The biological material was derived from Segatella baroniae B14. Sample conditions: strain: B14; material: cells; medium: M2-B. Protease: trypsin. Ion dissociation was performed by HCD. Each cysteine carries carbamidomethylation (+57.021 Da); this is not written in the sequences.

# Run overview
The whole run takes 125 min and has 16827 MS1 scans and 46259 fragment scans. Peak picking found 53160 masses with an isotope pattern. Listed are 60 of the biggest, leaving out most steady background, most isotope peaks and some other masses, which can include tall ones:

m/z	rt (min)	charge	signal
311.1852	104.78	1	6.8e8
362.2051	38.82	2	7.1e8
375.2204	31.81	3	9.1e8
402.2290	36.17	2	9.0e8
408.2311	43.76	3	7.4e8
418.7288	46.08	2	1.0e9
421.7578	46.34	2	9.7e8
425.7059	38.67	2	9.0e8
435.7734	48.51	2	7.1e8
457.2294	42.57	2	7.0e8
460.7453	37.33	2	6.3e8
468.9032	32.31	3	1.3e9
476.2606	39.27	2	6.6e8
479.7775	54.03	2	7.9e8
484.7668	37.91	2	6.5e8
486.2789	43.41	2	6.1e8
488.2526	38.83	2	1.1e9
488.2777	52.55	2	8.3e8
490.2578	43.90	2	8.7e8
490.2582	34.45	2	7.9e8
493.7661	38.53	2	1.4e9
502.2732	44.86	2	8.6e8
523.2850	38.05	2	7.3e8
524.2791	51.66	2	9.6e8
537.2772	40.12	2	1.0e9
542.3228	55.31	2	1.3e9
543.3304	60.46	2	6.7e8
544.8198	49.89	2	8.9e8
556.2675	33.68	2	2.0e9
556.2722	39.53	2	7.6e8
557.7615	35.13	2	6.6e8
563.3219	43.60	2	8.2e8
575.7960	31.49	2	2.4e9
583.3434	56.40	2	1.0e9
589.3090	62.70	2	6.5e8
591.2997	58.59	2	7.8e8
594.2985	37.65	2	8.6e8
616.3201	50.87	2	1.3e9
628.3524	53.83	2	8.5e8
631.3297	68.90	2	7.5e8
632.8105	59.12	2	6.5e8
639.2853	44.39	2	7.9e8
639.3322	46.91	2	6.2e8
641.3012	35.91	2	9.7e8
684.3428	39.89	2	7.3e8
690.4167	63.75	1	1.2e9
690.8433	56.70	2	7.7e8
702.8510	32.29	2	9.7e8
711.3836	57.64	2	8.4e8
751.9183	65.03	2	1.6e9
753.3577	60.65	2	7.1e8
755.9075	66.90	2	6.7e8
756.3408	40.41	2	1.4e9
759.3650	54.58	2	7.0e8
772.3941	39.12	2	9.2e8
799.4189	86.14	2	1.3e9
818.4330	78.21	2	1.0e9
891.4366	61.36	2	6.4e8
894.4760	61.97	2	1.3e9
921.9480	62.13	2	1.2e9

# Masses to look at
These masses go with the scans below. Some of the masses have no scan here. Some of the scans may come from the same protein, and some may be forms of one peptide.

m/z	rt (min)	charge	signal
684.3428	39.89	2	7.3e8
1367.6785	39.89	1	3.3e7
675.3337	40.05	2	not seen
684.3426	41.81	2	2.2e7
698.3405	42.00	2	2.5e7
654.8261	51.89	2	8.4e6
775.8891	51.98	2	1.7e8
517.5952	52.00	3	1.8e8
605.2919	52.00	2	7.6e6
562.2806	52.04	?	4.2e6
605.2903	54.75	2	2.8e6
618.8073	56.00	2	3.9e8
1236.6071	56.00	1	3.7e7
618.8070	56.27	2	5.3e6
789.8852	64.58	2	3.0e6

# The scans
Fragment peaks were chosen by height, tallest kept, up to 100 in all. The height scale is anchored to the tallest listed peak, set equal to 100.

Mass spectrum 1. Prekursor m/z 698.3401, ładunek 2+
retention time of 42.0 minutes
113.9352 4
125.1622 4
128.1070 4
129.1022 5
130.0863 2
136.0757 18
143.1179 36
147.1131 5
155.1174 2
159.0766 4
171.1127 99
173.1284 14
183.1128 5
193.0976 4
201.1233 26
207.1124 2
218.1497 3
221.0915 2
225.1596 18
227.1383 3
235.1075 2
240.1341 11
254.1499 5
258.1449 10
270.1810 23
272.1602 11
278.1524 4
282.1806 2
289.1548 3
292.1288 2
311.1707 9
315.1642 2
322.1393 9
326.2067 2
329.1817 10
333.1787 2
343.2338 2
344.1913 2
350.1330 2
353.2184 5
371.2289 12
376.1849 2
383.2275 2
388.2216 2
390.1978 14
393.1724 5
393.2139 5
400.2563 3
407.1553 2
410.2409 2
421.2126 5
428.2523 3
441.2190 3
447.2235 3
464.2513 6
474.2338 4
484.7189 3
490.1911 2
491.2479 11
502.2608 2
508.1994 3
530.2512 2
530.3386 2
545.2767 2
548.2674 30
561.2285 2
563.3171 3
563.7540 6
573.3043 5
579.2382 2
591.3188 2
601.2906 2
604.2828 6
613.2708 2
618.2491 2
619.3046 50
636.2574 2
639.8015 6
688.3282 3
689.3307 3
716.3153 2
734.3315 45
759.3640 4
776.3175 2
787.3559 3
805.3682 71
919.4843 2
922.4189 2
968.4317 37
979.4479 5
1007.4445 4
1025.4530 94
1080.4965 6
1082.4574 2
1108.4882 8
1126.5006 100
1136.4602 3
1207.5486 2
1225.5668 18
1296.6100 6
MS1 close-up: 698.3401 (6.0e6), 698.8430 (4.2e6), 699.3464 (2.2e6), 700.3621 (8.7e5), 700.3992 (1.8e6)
ID: VAVTGYADAGTGS(fo)AK
Conf.: very likely, 90%
From: Major outer membrane protein OmpA (PBR_1963, D8DWD3, Segatella baroniae)
Matched peaks:
1126.5006: y12
171.1127: b2
1025.4530: y11
805.3682: y9
619.3046: y7
734.3315: y8
968.4317: y10
143.1179: a2
548.2674: y6
201.1233: y2-NH3
270.1810: b3
136.0757: Y immonium
1225.5668: y13
390.1978: y4
371.2289: b4
272.1602: internal AVT
240.1341: internal VTG-H2O
491.2479: y5
258.1449: internal VTG
329.1817: internal AVTG
322.1393: internal TGY
1108.4882: y12-H2O
604.2828: y13-H2O 2+
563.7540: y12 2+
1296.6100: y14
639.8015: y14-H2O 2+
353.2184: b4-H2O
129.1022: y1-H2O
147.1131: y1
254.1499: internal AVT-H2O
573.3043: b6-H2O
759.3640: b8-H2O
1007.4445: y11-H2O
193.0976: internal GY-CO
159.0766: internal TG
400.2563: a5
689.3307: p-H2O 2+
484.7189: y10 2+
428.2523: b5
787.3559: y9-H2O
563.3171: a6
218.1497: y2
410.2409: b5-H2O
591.3188: b6
221.0915: internal GY
130.0863: y1-NH3
333.1787: y3
315.1642: y3-H2O
207.1124: internal YA-CO
235.1075: internal YA
530.2512: y6-H2O
601.2906: y7-H2O
292.1288: internal GYA
350.1330: internal YAD
1207.5486: y13-H2O
407.1553: internal GYAD
716.3153: y8-H2O
343.2338: a4

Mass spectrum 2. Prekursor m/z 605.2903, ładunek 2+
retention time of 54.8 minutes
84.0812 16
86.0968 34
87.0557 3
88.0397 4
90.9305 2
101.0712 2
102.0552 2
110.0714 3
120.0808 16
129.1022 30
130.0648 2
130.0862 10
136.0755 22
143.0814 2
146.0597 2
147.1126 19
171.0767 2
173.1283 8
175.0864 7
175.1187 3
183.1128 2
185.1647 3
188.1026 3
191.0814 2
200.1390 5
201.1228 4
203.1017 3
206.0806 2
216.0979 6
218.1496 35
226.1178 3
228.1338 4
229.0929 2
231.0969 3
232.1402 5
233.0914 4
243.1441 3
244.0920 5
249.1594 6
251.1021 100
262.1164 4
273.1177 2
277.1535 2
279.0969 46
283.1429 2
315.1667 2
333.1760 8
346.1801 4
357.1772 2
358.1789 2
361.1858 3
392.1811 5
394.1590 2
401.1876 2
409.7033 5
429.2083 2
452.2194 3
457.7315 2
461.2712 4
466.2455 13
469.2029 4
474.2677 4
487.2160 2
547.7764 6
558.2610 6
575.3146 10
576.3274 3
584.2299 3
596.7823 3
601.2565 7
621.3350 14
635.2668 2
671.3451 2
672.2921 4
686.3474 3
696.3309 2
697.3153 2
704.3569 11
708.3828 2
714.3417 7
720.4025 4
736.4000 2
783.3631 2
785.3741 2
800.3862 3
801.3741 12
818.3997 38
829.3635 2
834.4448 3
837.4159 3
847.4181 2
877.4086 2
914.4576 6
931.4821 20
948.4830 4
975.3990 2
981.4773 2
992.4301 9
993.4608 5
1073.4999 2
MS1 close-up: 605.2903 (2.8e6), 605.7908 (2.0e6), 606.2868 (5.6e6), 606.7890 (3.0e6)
ID: DYLNENKDAK
Conf.: near certain, 99%
From: Major outer membrane protein OmpA (PBR_1963, D8DWD3, Segatella baroniae)
Matched peaks:
251.1021: a2
279.0969: b2
818.3997: y7
218.1496: y2
86.0968: L/I immonium
129.1022: y1-H2O
136.0755: Y immonium
931.4821: y8
147.1126: y1
84.0812: K-NH3 immonium
466.2455: y8 2+
801.3741: y7-NH3
704.3569: y6
130.0862: y1-NH3
575.3146: y5
992.4301: b8
333.1760: y3
914.4576: y8-NH3
547.7764: y9 2+
249.1594: internal YL-CO
216.0979: internal NE-CO
392.1811: b3
409.7033: y7 2+
200.1390: y2-H2O
244.0920: internal NE
228.1338: internal LN
201.1228: y2-NH3
461.2712: y4
88.0397: a1
686.3474: y6-H2O
243.1441: internal NK
596.7823: p-NH3 2+
800.3862: y7-H2O
87.0557: N immonium
635.2668: b5
975.3990: b8-NH3
277.1535: internal YL
487.2160: internal ENKD
877.4086: b7
401.1876: y7-NH3 2+
457.7315: y8-NH3 2+
102.0552: E immonium
315.1667: y3-H2O
429.2083: internal NKDA
357.1772: internal LNE

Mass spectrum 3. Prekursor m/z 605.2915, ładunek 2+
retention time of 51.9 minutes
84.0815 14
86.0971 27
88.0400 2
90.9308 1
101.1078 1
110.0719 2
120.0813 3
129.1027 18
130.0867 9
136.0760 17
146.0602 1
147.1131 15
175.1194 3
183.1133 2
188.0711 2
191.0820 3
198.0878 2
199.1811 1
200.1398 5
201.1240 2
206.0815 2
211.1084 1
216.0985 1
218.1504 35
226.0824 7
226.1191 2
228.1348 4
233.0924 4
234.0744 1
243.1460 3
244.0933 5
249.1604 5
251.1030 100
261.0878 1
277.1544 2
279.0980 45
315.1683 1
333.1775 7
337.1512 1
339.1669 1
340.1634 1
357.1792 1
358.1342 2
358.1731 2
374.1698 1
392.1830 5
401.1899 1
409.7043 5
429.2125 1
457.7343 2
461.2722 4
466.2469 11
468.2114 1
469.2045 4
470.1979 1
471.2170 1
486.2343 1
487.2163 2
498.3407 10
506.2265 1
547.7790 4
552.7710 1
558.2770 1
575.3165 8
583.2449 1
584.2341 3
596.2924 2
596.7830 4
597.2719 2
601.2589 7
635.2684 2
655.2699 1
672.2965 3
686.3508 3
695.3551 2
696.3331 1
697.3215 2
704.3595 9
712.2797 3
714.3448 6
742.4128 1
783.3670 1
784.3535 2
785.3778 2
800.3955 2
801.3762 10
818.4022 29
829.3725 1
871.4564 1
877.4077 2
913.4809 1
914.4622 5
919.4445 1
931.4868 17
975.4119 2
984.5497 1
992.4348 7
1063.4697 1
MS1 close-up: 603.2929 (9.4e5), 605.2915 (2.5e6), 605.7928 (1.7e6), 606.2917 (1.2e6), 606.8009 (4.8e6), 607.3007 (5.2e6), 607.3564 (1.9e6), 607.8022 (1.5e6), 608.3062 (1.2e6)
Same precursor as scan 2, but 3 min earlier. The peaks in common include that scan's y4, y5, y6, y7, y7 2+, y8, y8 2+ and y9 2+.
ID: DYLNENKDAK
Conf.: near certain, 99%
From: Major outer membrane protein OmpA (PBR_1963, D8DWD3, Segatella baroniae)
Matched peaks:
251.1030: a2
279.0980: b2
218.1504: y2
818.4022: y7
86.0971: L/I immonium
129.1027: y1-H2O
931.4868: y8
136.0760: Y immonium
147.1131: y1
84.0815: K-NH3 immonium
466.2469: y8 2+
801.3762: y7-NH3
130.0867: y1-NH3
704.3595: y6
575.3165: y5
992.4348: b8
333.1775: y3
226.0824: internal NE-H2O
914.4622: y8-NH3
249.1604: internal YL-CO
392.1830: b3
200.1398: y2-H2O
244.0933: internal NE
409.7043: y7 2+
547.7790: y9 2+
228.1348: internal LN
596.7830: p-NH3 2+
461.2722: y4
686.3508: y6-H2O
243.1460: internal NK
358.1731: internal NKD
800.3955: y7-H2O
88.0400: a1
487.2163: internal ENKD
201.1240: y2-NH3
457.7343: y8-NH3 2+
877.4077: b7
635.2684: b5
277.1544: internal YL
975.4119: b8-NH3
596.2924: p-H2O 2+
358.1342: internal NEN
261.0878: b2-H2O
339.1669: internal LNE-H2O
357.1792: internal LNE
506.2265: b4
486.2343: internal NENK
216.0985: internal NE-CO
429.2125: internal NKDA
913.4809: y8-H2O
401.1899: y7-NH3 2+
1063.4697: b9
315.1683: y3-H2O
101.1078: K immonium
374.1698: b3-H2O

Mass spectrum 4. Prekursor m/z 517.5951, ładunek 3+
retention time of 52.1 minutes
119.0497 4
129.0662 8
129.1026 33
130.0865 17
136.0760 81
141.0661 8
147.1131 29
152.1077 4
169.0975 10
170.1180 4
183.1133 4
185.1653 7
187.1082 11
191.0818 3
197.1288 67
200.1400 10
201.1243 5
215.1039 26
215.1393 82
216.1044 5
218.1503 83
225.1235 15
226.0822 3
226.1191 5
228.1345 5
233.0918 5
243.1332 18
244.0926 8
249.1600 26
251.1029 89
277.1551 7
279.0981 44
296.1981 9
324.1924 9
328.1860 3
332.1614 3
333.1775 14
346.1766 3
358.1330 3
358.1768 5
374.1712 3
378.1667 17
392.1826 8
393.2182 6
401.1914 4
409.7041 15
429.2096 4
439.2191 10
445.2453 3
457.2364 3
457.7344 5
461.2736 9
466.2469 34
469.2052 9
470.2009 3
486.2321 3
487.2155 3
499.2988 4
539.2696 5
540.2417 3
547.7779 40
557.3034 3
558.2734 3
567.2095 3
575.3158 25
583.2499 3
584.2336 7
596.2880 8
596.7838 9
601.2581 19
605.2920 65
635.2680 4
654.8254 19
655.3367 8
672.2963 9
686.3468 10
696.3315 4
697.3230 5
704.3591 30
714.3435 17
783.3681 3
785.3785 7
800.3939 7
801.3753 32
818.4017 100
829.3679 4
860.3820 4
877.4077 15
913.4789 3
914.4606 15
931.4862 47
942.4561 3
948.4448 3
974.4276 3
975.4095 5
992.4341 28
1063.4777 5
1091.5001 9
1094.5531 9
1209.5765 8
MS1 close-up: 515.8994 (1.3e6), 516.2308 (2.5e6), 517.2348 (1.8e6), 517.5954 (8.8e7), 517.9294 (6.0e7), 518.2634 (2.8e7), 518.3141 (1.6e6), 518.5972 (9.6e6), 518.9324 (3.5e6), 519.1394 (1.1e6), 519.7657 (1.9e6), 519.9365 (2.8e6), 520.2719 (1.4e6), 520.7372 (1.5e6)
Against scan 3, this peptide measures about 341.20 Da heavier. The two peak together, so the shorter may have broken off the longer in the ion source. Shared peaks include that scan's y4, y5, y6, y7, y7 2+, y8, y8 2+ and y9 2+.
ID: ELVDYLNENKDAK
Conf.: near certain, 99%
From: Major outer membrane protein OmpA (PBR_1963, D8DWD3, Segatella baroniae)
Matched peaks:
818.4017: y7
251.1029: internal DY-CO
218.1503: y2
215.1393: a2
136.0760: Y immonium
605.2920: y10 2+
931.4862: y8
279.0981: internal DY
547.7779: y9 2+
466.2469: y8 2+
129.1026: y1-H2O
801.3753: y7-NH3
704.3591: y6
147.1131: y1
249.1600: internal YL-CO
215.1039: internal VD
575.3158: y5
654.8254: y11 2+
243.1332: b2
130.0865: y1-NH3
378.1667: internal VDY
225.1235: b2-H2O
409.7041: y7 2+
914.4606: y8-NH3
333.1775: y3
187.1082: internal VD-CO
439.2191: b4-H2O
200.1400: y2-H2O
686.3468: y6-H2O
324.1924: b3-H2O
1094.5531: y9
461.2736: y4
596.7838: y10-NH3 2+
244.0926: internal NE
1209.5765: y10
392.1826: internal DYL
596.2880: y10-H2O 2+
277.1551: internal YL
800.3939: y7-H2O
228.1345: internal LN
201.1243: y2-NH3
539.2696: y9-NH3 2+
457.7344: y8-NH3 2+
401.1914: y7-NH3 2+
429.2096: internal NKDA
913.4789: y8-H2O
486.2321: internal NENK
487.2155: internal ENKD
557.3034: y5-H2O
226.0822: internal NE-H2O
328.1860: internal LVD

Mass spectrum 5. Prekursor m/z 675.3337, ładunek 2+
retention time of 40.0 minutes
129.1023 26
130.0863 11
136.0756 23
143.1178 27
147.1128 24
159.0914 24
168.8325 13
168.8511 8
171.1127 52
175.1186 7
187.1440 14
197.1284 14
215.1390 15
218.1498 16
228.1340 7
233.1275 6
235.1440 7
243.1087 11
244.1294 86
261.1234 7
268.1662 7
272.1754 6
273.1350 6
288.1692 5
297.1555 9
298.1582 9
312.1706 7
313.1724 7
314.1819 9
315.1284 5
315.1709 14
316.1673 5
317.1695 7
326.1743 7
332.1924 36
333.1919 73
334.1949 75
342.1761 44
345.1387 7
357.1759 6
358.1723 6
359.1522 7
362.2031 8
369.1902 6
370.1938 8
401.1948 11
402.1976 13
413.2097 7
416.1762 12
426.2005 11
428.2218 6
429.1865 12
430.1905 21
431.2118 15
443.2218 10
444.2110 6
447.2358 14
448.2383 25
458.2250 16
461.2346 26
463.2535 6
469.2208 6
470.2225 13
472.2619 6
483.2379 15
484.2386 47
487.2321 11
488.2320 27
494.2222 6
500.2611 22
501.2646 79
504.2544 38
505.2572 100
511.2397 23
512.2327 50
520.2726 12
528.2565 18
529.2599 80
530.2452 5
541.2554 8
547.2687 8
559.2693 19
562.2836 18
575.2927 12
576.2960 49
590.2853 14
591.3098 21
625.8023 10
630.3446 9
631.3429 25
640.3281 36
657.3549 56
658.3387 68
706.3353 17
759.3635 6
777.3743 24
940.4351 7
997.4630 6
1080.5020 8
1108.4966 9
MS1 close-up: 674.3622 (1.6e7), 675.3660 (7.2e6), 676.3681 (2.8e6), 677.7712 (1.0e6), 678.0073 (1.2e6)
ID: VAVT(-h2o)GYADAGTGSAK
Conf.: toss-up, 40%
From: Major outer membrane protein OmpA (PBR_1963, D8DWD3, Segatella baroniae), if the peptide is right
Matched peaks:
171.1127: b2
143.1178: a2
129.1023: y1-H2O
147.1128: y1
777.3743: y9
136.0756: Y immonium
591.3098: y7
706.3353: y8
218.1498: y2
590.2853: y13 2+
520.2726: y6
130.0863: y1-NH3
625.8023: y14 2+
1080.5020: y12
362.2031: y4
940.4351: y10
759.3635: b8
997.4630: y11
463.2535: y5

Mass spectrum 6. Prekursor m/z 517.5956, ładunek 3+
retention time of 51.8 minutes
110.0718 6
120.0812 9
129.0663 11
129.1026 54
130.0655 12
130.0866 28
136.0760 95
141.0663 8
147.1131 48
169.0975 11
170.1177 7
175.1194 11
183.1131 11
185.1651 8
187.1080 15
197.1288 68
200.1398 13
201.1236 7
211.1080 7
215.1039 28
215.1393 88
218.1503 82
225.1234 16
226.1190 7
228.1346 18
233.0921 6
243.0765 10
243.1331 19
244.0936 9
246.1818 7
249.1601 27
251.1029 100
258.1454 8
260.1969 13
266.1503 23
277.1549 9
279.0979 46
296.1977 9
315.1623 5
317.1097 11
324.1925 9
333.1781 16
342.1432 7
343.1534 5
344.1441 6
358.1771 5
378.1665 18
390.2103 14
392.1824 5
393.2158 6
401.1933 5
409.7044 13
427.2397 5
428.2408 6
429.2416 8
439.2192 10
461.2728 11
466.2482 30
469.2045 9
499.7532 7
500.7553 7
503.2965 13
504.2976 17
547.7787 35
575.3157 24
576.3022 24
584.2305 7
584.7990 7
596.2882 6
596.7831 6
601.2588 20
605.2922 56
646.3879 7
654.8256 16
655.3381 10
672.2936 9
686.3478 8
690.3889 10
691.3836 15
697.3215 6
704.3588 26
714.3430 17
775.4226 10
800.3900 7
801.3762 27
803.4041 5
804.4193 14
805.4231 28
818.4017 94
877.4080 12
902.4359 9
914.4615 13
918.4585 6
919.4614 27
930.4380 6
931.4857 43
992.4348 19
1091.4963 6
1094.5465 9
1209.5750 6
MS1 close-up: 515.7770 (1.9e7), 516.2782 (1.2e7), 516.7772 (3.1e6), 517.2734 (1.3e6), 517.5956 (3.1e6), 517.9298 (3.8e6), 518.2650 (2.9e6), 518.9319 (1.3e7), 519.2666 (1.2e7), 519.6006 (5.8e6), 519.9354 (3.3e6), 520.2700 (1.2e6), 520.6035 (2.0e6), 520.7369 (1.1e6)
The same precursor as scan 4 and at about the same time. Recurring here: that scan's y7 2+, y8, y8 2+, y9, y9 2+, y10, y10 2+ and y11 2+.
ID: ELVDYLNENKDAK
Conf.: near certain, 99%
From: Major outer membrane protein OmpA (PBR_1963, D8DWD3, Segatella baroniae)
Matched peaks:
251.1029: internal DY-CO
136.0760: Y immonium
818.4017: y7
215.1393: a2
218.1503: y2
605.2922: y10 2+
129.1026: y1-H2O
147.1131: y1
279.0979: internal DY
931.4857: y8
547.7787: y9 2+
466.2482: y8 2+
130.0866: y1-NH3
215.1039: internal VD
801.3762: y7-NH3
249.1601: internal YL-CO
704.3588: y6
575.3157: y5
243.1331: b2
228.1346: internal LN
378.1665: internal VDY
333.1781: y3
225.1234: b2-H2O
654.8256: y11 2+
187.1080: internal VD-CO
409.7044: y7 2+
914.4615: y8-NH3
200.1398: y2-H2O
461.2728: y4
439.2192: b4-H2O
324.1925: b3-H2O
244.0936: internal NE
277.1549: internal YL
1094.5465: y9
686.3478: y6-H2O
800.3900: y7-H2O
201.1236: y2-NH3
596.7831: y10-NH3 2+
1209.5750: y10
596.2882: y10-H2O 2+
401.1933: y7-NH3 2+
392.1824: internal DYL

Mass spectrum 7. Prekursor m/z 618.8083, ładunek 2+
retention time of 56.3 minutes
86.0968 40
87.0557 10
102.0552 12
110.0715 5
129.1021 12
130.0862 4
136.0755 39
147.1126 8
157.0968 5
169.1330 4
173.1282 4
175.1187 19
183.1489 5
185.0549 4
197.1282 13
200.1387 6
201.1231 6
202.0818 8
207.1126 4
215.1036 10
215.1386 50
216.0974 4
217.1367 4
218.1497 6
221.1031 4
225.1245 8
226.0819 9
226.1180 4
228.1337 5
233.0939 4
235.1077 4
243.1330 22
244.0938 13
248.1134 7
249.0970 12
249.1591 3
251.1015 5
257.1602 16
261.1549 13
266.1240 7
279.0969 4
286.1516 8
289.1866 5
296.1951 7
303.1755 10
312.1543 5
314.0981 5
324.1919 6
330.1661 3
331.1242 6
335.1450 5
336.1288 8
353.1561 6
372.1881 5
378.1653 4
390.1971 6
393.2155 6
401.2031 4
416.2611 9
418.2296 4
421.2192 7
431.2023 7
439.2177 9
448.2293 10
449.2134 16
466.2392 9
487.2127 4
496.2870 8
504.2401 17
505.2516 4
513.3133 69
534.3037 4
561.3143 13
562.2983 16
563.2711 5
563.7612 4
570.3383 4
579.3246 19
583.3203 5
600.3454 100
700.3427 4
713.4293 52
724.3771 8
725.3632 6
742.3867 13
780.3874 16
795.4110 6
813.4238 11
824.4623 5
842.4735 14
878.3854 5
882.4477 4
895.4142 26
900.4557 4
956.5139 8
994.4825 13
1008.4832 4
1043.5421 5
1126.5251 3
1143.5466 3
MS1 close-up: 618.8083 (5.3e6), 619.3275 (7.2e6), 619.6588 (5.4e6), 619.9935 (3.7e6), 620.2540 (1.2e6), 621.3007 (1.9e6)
Relative to scan 4, this peptide measures about 314.16 Da lighter. The peaks in common include that scan's b2 and y1. Shifted by that mass: that scan's y5 to 261.1549 (y2 here), y6 to 390.1971 (y3 here), y7 to 504.2401 (y4 here), y9 to 780.3874 (y6 here), y10 to 895.4142 (y7 here).
ID: ELVDYLNENK
Conf.: near certain, 99%
From: Major outer membrane protein OmpA (PBR_1963, D8DWD3, Segatella baroniae)
Matched peaks:
215.1386: a2
86.0968: L/I immonium
136.0755: Y immonium
895.4142: y7
243.1330: b2
504.2401: y4
780.3874: y6
261.1549: y2
994.4825: y8
129.1021: y1-H2O
102.0552: a1
87.0557: N immonium
439.2177: b4-H2O
225.1245: b2-H2O
147.1126: y1
390.1971: y3
324.1919: b3-H2O
878.3854: y7-NH3
372.1881: y3-H2O
487.2127: y4-NH3
130.0862: y1-NH3
378.1653: internal VDY
Apparently also in the isolation window: QHSIIYASNELSPIQR (3+), giving y1 175.1187, b2 266.1240, y2 303.1755, b3 353.1561, y3 416.2611, b4 466.2392, y4 513.3133, b5 579.3246, y5 600.3454, y6 713.4293, b6 742.3867, b7 813.4238, y7 842.4735, b8 900.4557, y8 956.5139, y9 1043.5421, b10 1143.5466

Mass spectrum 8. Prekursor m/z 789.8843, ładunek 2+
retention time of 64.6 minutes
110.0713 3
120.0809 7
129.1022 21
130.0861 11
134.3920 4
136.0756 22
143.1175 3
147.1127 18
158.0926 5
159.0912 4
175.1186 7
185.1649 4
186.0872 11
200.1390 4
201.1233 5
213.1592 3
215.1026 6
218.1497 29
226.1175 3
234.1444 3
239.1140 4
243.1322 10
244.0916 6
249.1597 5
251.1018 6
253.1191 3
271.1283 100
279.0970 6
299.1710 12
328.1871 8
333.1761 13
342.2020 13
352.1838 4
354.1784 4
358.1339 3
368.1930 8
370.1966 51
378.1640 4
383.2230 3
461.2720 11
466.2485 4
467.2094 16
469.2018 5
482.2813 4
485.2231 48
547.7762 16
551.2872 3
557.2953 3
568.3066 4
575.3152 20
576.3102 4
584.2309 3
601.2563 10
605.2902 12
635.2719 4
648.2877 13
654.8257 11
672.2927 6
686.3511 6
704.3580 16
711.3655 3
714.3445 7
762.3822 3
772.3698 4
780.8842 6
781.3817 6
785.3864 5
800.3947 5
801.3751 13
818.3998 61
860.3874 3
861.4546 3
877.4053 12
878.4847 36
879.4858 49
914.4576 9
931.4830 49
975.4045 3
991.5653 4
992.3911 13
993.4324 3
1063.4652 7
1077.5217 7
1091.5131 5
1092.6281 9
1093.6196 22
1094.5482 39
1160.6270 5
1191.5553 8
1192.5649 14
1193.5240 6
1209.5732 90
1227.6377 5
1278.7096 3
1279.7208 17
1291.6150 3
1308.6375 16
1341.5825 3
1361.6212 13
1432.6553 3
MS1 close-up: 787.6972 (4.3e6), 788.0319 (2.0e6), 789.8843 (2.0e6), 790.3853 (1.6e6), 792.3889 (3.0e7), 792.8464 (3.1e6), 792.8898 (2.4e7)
Relative to scan 6, this peptide measures about 27.99 Da heavier. Recurring here: that scan's y7, y8, y8 2+, y9, y9 2+, y10, y10 2+ and y11 2+. Shifted by that mass: that scan's b2 to 271.1283.
ID: (fo)-ELVDYLNENKDAK
Conf.: very likely, 90%
From: Major outer membrane protein OmpA (PBR_1963, D8DWD3, Segatella baroniae)
Matched peaks:
271.1283: b2
1209.5732: y10
818.3998: y7
370.1966: b3
931.4830: y8
485.2231: b4
1094.5482: y9
218.1497: y2
136.0756: Y immonium
129.1022: y1-H2O
575.3152: y5
147.1127: y1
704.3580: y6
1308.6375: y11
467.2094: b4-H2O
547.7762: y9 2+
801.3751: y7-NH3
1361.6212: b11
648.2877: b5
342.2020: a3
333.1761: y3
605.2902: y10 2+
461.2720: y4
130.0861: y1-NH3
654.8257: y11 2+
243.1322: a2
914.4576: y8-NH3
1191.5553: y10-H2O
328.1871: internal LVD
1077.5217: y9-NH3
244.0916: internal NE
781.3817: p-H2O 2+ 13C
686.3511: y6-H2O
780.8842: p-H2O 2+
251.1018: internal DY-CO
215.1026: internal VD
279.0970: internal DY
201.1233: y2-NH3
800.3947: y7-H2O
200.1390: y2-H2O
466.2485: y8 2+
185.1649: internal LV-CO
378.1640: internal VDY
352.1838: b3-H2O
1432.6553: b12
1291.6150: y11-NH3
358.1339: internal NEN
253.1191: b2-H2O
213.1592: internal LV
711.3655: y12 2+

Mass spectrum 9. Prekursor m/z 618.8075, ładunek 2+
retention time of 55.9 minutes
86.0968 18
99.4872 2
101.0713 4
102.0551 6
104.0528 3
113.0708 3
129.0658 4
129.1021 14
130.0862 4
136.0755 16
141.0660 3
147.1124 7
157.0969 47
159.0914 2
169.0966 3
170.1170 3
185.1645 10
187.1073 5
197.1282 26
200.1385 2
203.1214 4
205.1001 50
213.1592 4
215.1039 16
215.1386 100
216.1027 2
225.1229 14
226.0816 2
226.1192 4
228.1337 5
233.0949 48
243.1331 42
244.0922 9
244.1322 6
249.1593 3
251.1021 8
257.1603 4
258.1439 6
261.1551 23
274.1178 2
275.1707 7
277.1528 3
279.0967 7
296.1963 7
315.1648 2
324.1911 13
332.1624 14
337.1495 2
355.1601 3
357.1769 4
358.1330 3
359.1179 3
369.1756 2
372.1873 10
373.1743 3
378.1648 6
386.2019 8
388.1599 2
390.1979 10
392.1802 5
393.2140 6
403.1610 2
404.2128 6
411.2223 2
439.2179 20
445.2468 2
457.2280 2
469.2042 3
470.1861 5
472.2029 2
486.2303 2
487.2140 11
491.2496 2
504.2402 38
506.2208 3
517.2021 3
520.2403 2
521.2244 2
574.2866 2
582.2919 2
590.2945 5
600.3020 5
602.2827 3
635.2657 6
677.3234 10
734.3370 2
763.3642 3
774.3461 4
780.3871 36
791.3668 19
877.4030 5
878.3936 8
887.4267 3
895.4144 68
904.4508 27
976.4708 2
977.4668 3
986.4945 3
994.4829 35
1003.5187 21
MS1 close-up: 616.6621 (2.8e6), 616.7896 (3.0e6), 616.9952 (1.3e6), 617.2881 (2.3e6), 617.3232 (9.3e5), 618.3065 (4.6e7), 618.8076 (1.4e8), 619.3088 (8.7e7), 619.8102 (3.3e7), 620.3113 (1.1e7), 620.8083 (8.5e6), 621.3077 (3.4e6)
Same precursor as scan 7 and at about the same time. The peaks in common include scan 7's b2, y1, y2, y3, y4, y6, y7 and y8.
ID: ELVDYLNENK
Conf.: near certain, 99%
From: Major outer membrane protein OmpA (PBR_1963, D8DWD3, Segatella baroniae)
Matched peaks:
215.1386: a2
895.4144: y7
243.1331: b2
504.2402: y4
780.3871: y6
994.4829: y8
261.1551: y2
439.2179: b4-H2O
86.0968: L/I immonium
215.1039: internal VD
136.0755: Y immonium
129.1021: y1-H2O
225.1229: b2-H2O
324.1911: b3-H2O
487.2140: y4-NH3
372.1873: y3-H2O
185.1645: internal LV-CO
390.1979: y3
244.0922: internal NE
251.1021: internal DY-CO
878.3936: y7-NH3
147.1124: y1
279.0967: internal DY
378.1648: internal VDY
102.0551: a1
600.3020: y5-NH3
228.1337: internal LN
187.1073: internal VD-CO
392.1802: internal DYL
877.4030: y7-H2O
130.0862: y1-NH3
357.1769: internal LNE
213.1592: internal LV
358.1330: internal NEN
763.3642: y6-NH3
249.1593: internal YL-CO
277.1528: internal YL
602.2827: b5-H2O
373.1743: y3-NH3
506.2208: internal DYLN
457.2280: b4
226.0816: internal NE-H2O
520.2403: internal YLNE
200.1385: internal LN-CO
491.2496: internal LVDY
486.2303: y4-H2O

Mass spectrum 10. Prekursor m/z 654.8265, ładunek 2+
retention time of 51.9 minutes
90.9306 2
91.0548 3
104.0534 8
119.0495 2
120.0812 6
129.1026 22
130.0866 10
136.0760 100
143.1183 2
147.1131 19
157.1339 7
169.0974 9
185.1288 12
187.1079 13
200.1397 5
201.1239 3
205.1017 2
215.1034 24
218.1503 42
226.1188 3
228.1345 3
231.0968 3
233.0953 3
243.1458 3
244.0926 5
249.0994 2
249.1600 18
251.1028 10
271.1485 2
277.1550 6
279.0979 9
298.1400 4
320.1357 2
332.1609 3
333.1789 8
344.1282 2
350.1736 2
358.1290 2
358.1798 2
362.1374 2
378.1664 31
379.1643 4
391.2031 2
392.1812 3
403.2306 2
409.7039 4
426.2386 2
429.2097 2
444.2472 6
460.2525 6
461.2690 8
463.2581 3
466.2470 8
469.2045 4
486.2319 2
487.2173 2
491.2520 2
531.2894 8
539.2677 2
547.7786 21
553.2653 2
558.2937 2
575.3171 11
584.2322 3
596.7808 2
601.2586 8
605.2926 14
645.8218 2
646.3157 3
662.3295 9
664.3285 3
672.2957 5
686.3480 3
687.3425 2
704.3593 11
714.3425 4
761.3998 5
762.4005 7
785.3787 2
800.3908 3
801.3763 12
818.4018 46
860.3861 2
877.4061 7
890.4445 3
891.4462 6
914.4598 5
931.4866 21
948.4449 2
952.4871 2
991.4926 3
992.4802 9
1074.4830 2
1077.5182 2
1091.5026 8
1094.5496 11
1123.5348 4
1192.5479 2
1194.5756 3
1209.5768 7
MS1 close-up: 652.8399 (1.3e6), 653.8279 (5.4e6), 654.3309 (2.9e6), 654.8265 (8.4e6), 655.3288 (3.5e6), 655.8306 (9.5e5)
Against scan 3, this peptide measures about 99.07 Da heavier. Shared peaks include scan 3's y4, y5, y6, y7, y7 2+, y8, y8 2+ and y9 2+. Shifted by that mass: scan 3's b2 to 378.1664 (b3 here), b3 to 491.2520 (b4 here), b4 to 605.2926 (b5 here), b8 to 1091.5026 (b9 here).
ID: VDYLNENKDAK
Conf.: near certain, 99%
From: Major outer membrane protein OmpA (PBR_1963, D8DWD3, Segatella baroniae)
Matched peaks:
136.0760: Y immonium
818.4018: y7
218.1503: y2
378.1664: b3
215.1034: b2
129.1026: y1-H2O
547.7786: y9 2+
931.4866: y8
147.1131: y1
249.1600: internal YL-CO
605.2926: b5
187.1079: a2
801.3763: y7-NH3
575.3171: y5
704.3593: y6
1094.5496: y9
251.1028: internal DY-CO
130.0866: y1-NH3
279.0979: internal DY
1091.5026: b9
333.1789: y3
466.2470: y8 2+
461.2690: y4
1209.5768: y10
277.1550: internal YL
444.2472: y4-NH3
244.0926: internal NE
200.1397: y2-H2O
914.4598: y8-NH3
409.7039: y7 2+
686.3480: y6-H2O
243.1458: internal NK
800.3908: y7-H2O
201.1239: y2-NH3
463.2581: a4
228.1345: internal LN
646.3157: p-NH3 2+
392.1812: internal DYL
1192.5479: y10-NH3
1077.5182: y9-NH3
539.2677: y9-NH3 2+
596.7808: y10-NH3 2+
487.2173: internal ENKD
645.8218: p-H2O 2+
486.2319: internal NENK
429.2097: internal NKDA
1074.4830: b9-NH3
558.2937: y5-NH3
350.1736: a3
491.2520: b4

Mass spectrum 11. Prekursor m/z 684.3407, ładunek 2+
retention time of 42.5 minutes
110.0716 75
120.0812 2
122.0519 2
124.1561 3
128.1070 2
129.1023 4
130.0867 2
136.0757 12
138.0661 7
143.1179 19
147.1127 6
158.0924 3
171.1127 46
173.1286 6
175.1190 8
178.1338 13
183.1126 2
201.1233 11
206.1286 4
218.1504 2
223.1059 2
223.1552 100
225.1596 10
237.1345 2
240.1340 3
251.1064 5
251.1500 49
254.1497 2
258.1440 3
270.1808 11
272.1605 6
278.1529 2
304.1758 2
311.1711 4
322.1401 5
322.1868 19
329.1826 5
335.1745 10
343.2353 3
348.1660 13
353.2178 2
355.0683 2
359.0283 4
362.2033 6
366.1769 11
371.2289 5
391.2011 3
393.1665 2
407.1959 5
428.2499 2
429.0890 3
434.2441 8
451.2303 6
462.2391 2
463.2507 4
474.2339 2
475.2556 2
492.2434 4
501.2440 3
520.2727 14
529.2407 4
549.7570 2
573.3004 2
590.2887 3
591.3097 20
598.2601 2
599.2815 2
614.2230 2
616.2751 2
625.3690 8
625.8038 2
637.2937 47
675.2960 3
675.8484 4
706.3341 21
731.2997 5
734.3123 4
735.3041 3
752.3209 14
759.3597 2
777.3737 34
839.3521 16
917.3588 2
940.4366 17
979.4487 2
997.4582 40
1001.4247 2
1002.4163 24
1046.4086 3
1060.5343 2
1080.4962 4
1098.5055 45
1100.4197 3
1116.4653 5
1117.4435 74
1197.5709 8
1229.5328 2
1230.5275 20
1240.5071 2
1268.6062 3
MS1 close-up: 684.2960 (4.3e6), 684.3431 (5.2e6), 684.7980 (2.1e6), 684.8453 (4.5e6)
Compared with scan 1, the neutral mass is about 28.00 Da lighter. The peaks in common include that scan's b2, b3, b4, b5, b6, y1 and y2. Shifted by that mass: that scan's y4 to 362.2033, y5 to 463.2507, y6 to 520.2727, y8 to 706.3341, y10 to 940.4366.
ID: VAVTGYADAGTGSAK
Conf.: near certain, 99%
From: Major outer membrane protein OmpA (PBR_1963, D8DWD3, Segatella baroniae)
Matched peaks:
171.1127: b2
1098.5055: y12
997.4582: y11
777.3737: b8
706.3341: y8
591.3097: b6
143.1179: a2
940.4366: y10
520.2727: y6
136.0757: Y immonium
270.1808: b3
201.1233: y2-NH3
1197.5709: y13
362.2033: y4
272.1605: internal AVT
147.1127: y1
329.1826: internal AVTG
371.2289: b4
322.1401: internal TGY
129.1023: y1-H2O
463.2507: y5
1080.4962: y12-H2O
258.1440: internal VTG
240.1340: internal VTG-H2O
343.2353: a4
1268.6062: y14
590.2887: y13-H2O 2+
353.2178: b4-H2O
130.0867: y1-NH3
549.7570: y12 2+
979.4487: y11-H2O
625.8038: y14-H2O 2+
573.3004: b6-H2O
759.3597: b8-H2O
254.1497: internal AVT-H2O
428.2499: b5
218.1504: y2

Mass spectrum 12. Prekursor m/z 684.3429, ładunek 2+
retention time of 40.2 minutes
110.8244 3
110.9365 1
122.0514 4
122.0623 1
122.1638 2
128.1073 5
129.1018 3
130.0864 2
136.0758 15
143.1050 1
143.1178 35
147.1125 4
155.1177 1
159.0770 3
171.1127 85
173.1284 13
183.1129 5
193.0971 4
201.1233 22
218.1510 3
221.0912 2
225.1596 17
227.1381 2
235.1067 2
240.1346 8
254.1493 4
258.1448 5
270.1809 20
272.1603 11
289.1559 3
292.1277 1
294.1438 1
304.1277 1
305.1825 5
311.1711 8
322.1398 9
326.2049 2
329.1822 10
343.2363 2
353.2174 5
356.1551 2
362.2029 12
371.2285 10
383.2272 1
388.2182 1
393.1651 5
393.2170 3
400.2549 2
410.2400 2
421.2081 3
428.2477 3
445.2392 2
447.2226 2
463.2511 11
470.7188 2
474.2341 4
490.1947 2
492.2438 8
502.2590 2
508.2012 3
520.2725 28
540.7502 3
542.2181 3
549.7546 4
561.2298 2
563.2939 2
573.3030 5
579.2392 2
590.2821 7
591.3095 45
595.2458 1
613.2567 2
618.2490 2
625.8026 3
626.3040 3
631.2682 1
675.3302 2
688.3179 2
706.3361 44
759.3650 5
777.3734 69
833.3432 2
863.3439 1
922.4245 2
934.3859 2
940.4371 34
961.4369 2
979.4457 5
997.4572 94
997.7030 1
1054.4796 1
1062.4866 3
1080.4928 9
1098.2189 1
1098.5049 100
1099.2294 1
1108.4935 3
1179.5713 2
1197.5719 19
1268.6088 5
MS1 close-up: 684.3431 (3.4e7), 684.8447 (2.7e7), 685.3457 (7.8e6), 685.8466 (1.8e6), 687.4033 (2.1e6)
Same precursor as scan 11, but 2 min earlier. Shared peaks include scan 11's y6, y8, y10, y11, y12, y12 2+, y13 and y14.
ID: VAVTGYADAGTGSAK
Conf.: near certain, 99%
From: Major outer membrane protein OmpA (PBR_1963, D8DWD3, Segatella baroniae)
Matched peaks:
1098.5049: y12
997.4572: y11
171.1127: b2
777.3734: b8
591.3095: b6
706.3361: y8
143.1178: a2
940.4371: y10
520.2725: y6
201.1233: y2-NH3
270.1809: b3
1197.5719: y13
136.0758: Y immonium
362.2029: y4
272.1603: internal AVT
463.2511: y5
371.2285: b4
329.1822: internal AVTG
1080.4928: y12-H2O
322.1398: internal TGY
240.1346: internal VTG-H2O
590.2821: y13-H2O 2+
979.4457: y11-H2O
305.1825: y3
573.3030: b6-H2O
353.2174: b4-H2O
258.1448: internal VTG
759.3650: b8-H2O
1268.6088: y14
254.1493: internal AVT-H2O
549.7546: y12 2+
147.1125: y1
193.0971: internal GY-CO
218.1510: y2
428.2477: b5
626.3040: y14-H2O 2+ 13C
625.8026: y14-H2O 2+
159.0770: internal TG
129.1018: y1-H2O
540.7502: y12-H2O 2+
421.2081: internal VTGY
410.2400: b5-H2O
502.2590: y6-H2O
922.4245: y10-H2O
221.0912: internal GY
400.2549: a5
1179.5713: y13-H2O
470.7188: y10 2+
130.0864: y1-NH3
235.1067: internal YA
343.2363: a4
445.2392: y5-H2O
304.1277: internal TGY-H2O
292.1277: internal GYA

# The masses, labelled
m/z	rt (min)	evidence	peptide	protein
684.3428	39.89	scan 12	VAVTGYADAGTGSAK	Major outer membrane protein OmpA (D8DWD3)
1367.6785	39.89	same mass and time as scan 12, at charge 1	VAVTGYADAGTGSAK	Major outer membrane protein OmpA (D8DWD3)
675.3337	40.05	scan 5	VAVT(-h2o)GYADAGTGSAK (only a guess)	Major outer membrane protein OmpA (D8DWD3), if the peptide is right
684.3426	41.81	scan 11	VAVTGYADAGTGSAK	Major outer membrane protein OmpA (D8DWD3)
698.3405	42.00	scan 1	VAVTGYADAGTGS(fo)AK	Major outer membrane protein OmpA (D8DWD3)
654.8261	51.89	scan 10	VDYLNENKDAK	Major outer membrane protein OmpA (D8DWD3)
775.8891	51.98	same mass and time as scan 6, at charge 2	ELVDYLNENKDAK	Major outer membrane protein OmpA (D8DWD3)
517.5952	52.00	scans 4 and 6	ELVDYLNENKDAK	Major outer membrane protein OmpA (D8DWD3)
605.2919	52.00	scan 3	DYLNENKDAK	Major outer membrane protein OmpA (D8DWD3)
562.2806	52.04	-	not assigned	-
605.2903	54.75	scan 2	DYLNENKDAK	Major outer membrane protein OmpA (D8DWD3)
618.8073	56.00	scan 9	ELVDYLNENK	Major outer membrane protein OmpA (D8DWD3)
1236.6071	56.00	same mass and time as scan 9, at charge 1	ELVDYLNENK	Major outer membrane protein OmpA (D8DWD3)
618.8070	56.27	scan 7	ELVDYLNENK	Major outer membrane protein OmpA (D8DWD3)
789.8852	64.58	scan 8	(fo)-ELVDYLNENKDAK	Major outer membrane protein OmpA (D8DWD3)

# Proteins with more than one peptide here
- Scans 1, 2, 3, 4, 6, 7, 8, 9, 10, 11 and 12: 5 peptides of Major outer membrane protein OmpA (PBR_1963, D8DWD3, Segatella baroniae). These scans cover residues 292-319 of its 373 residues. Scan 5 may belong here too.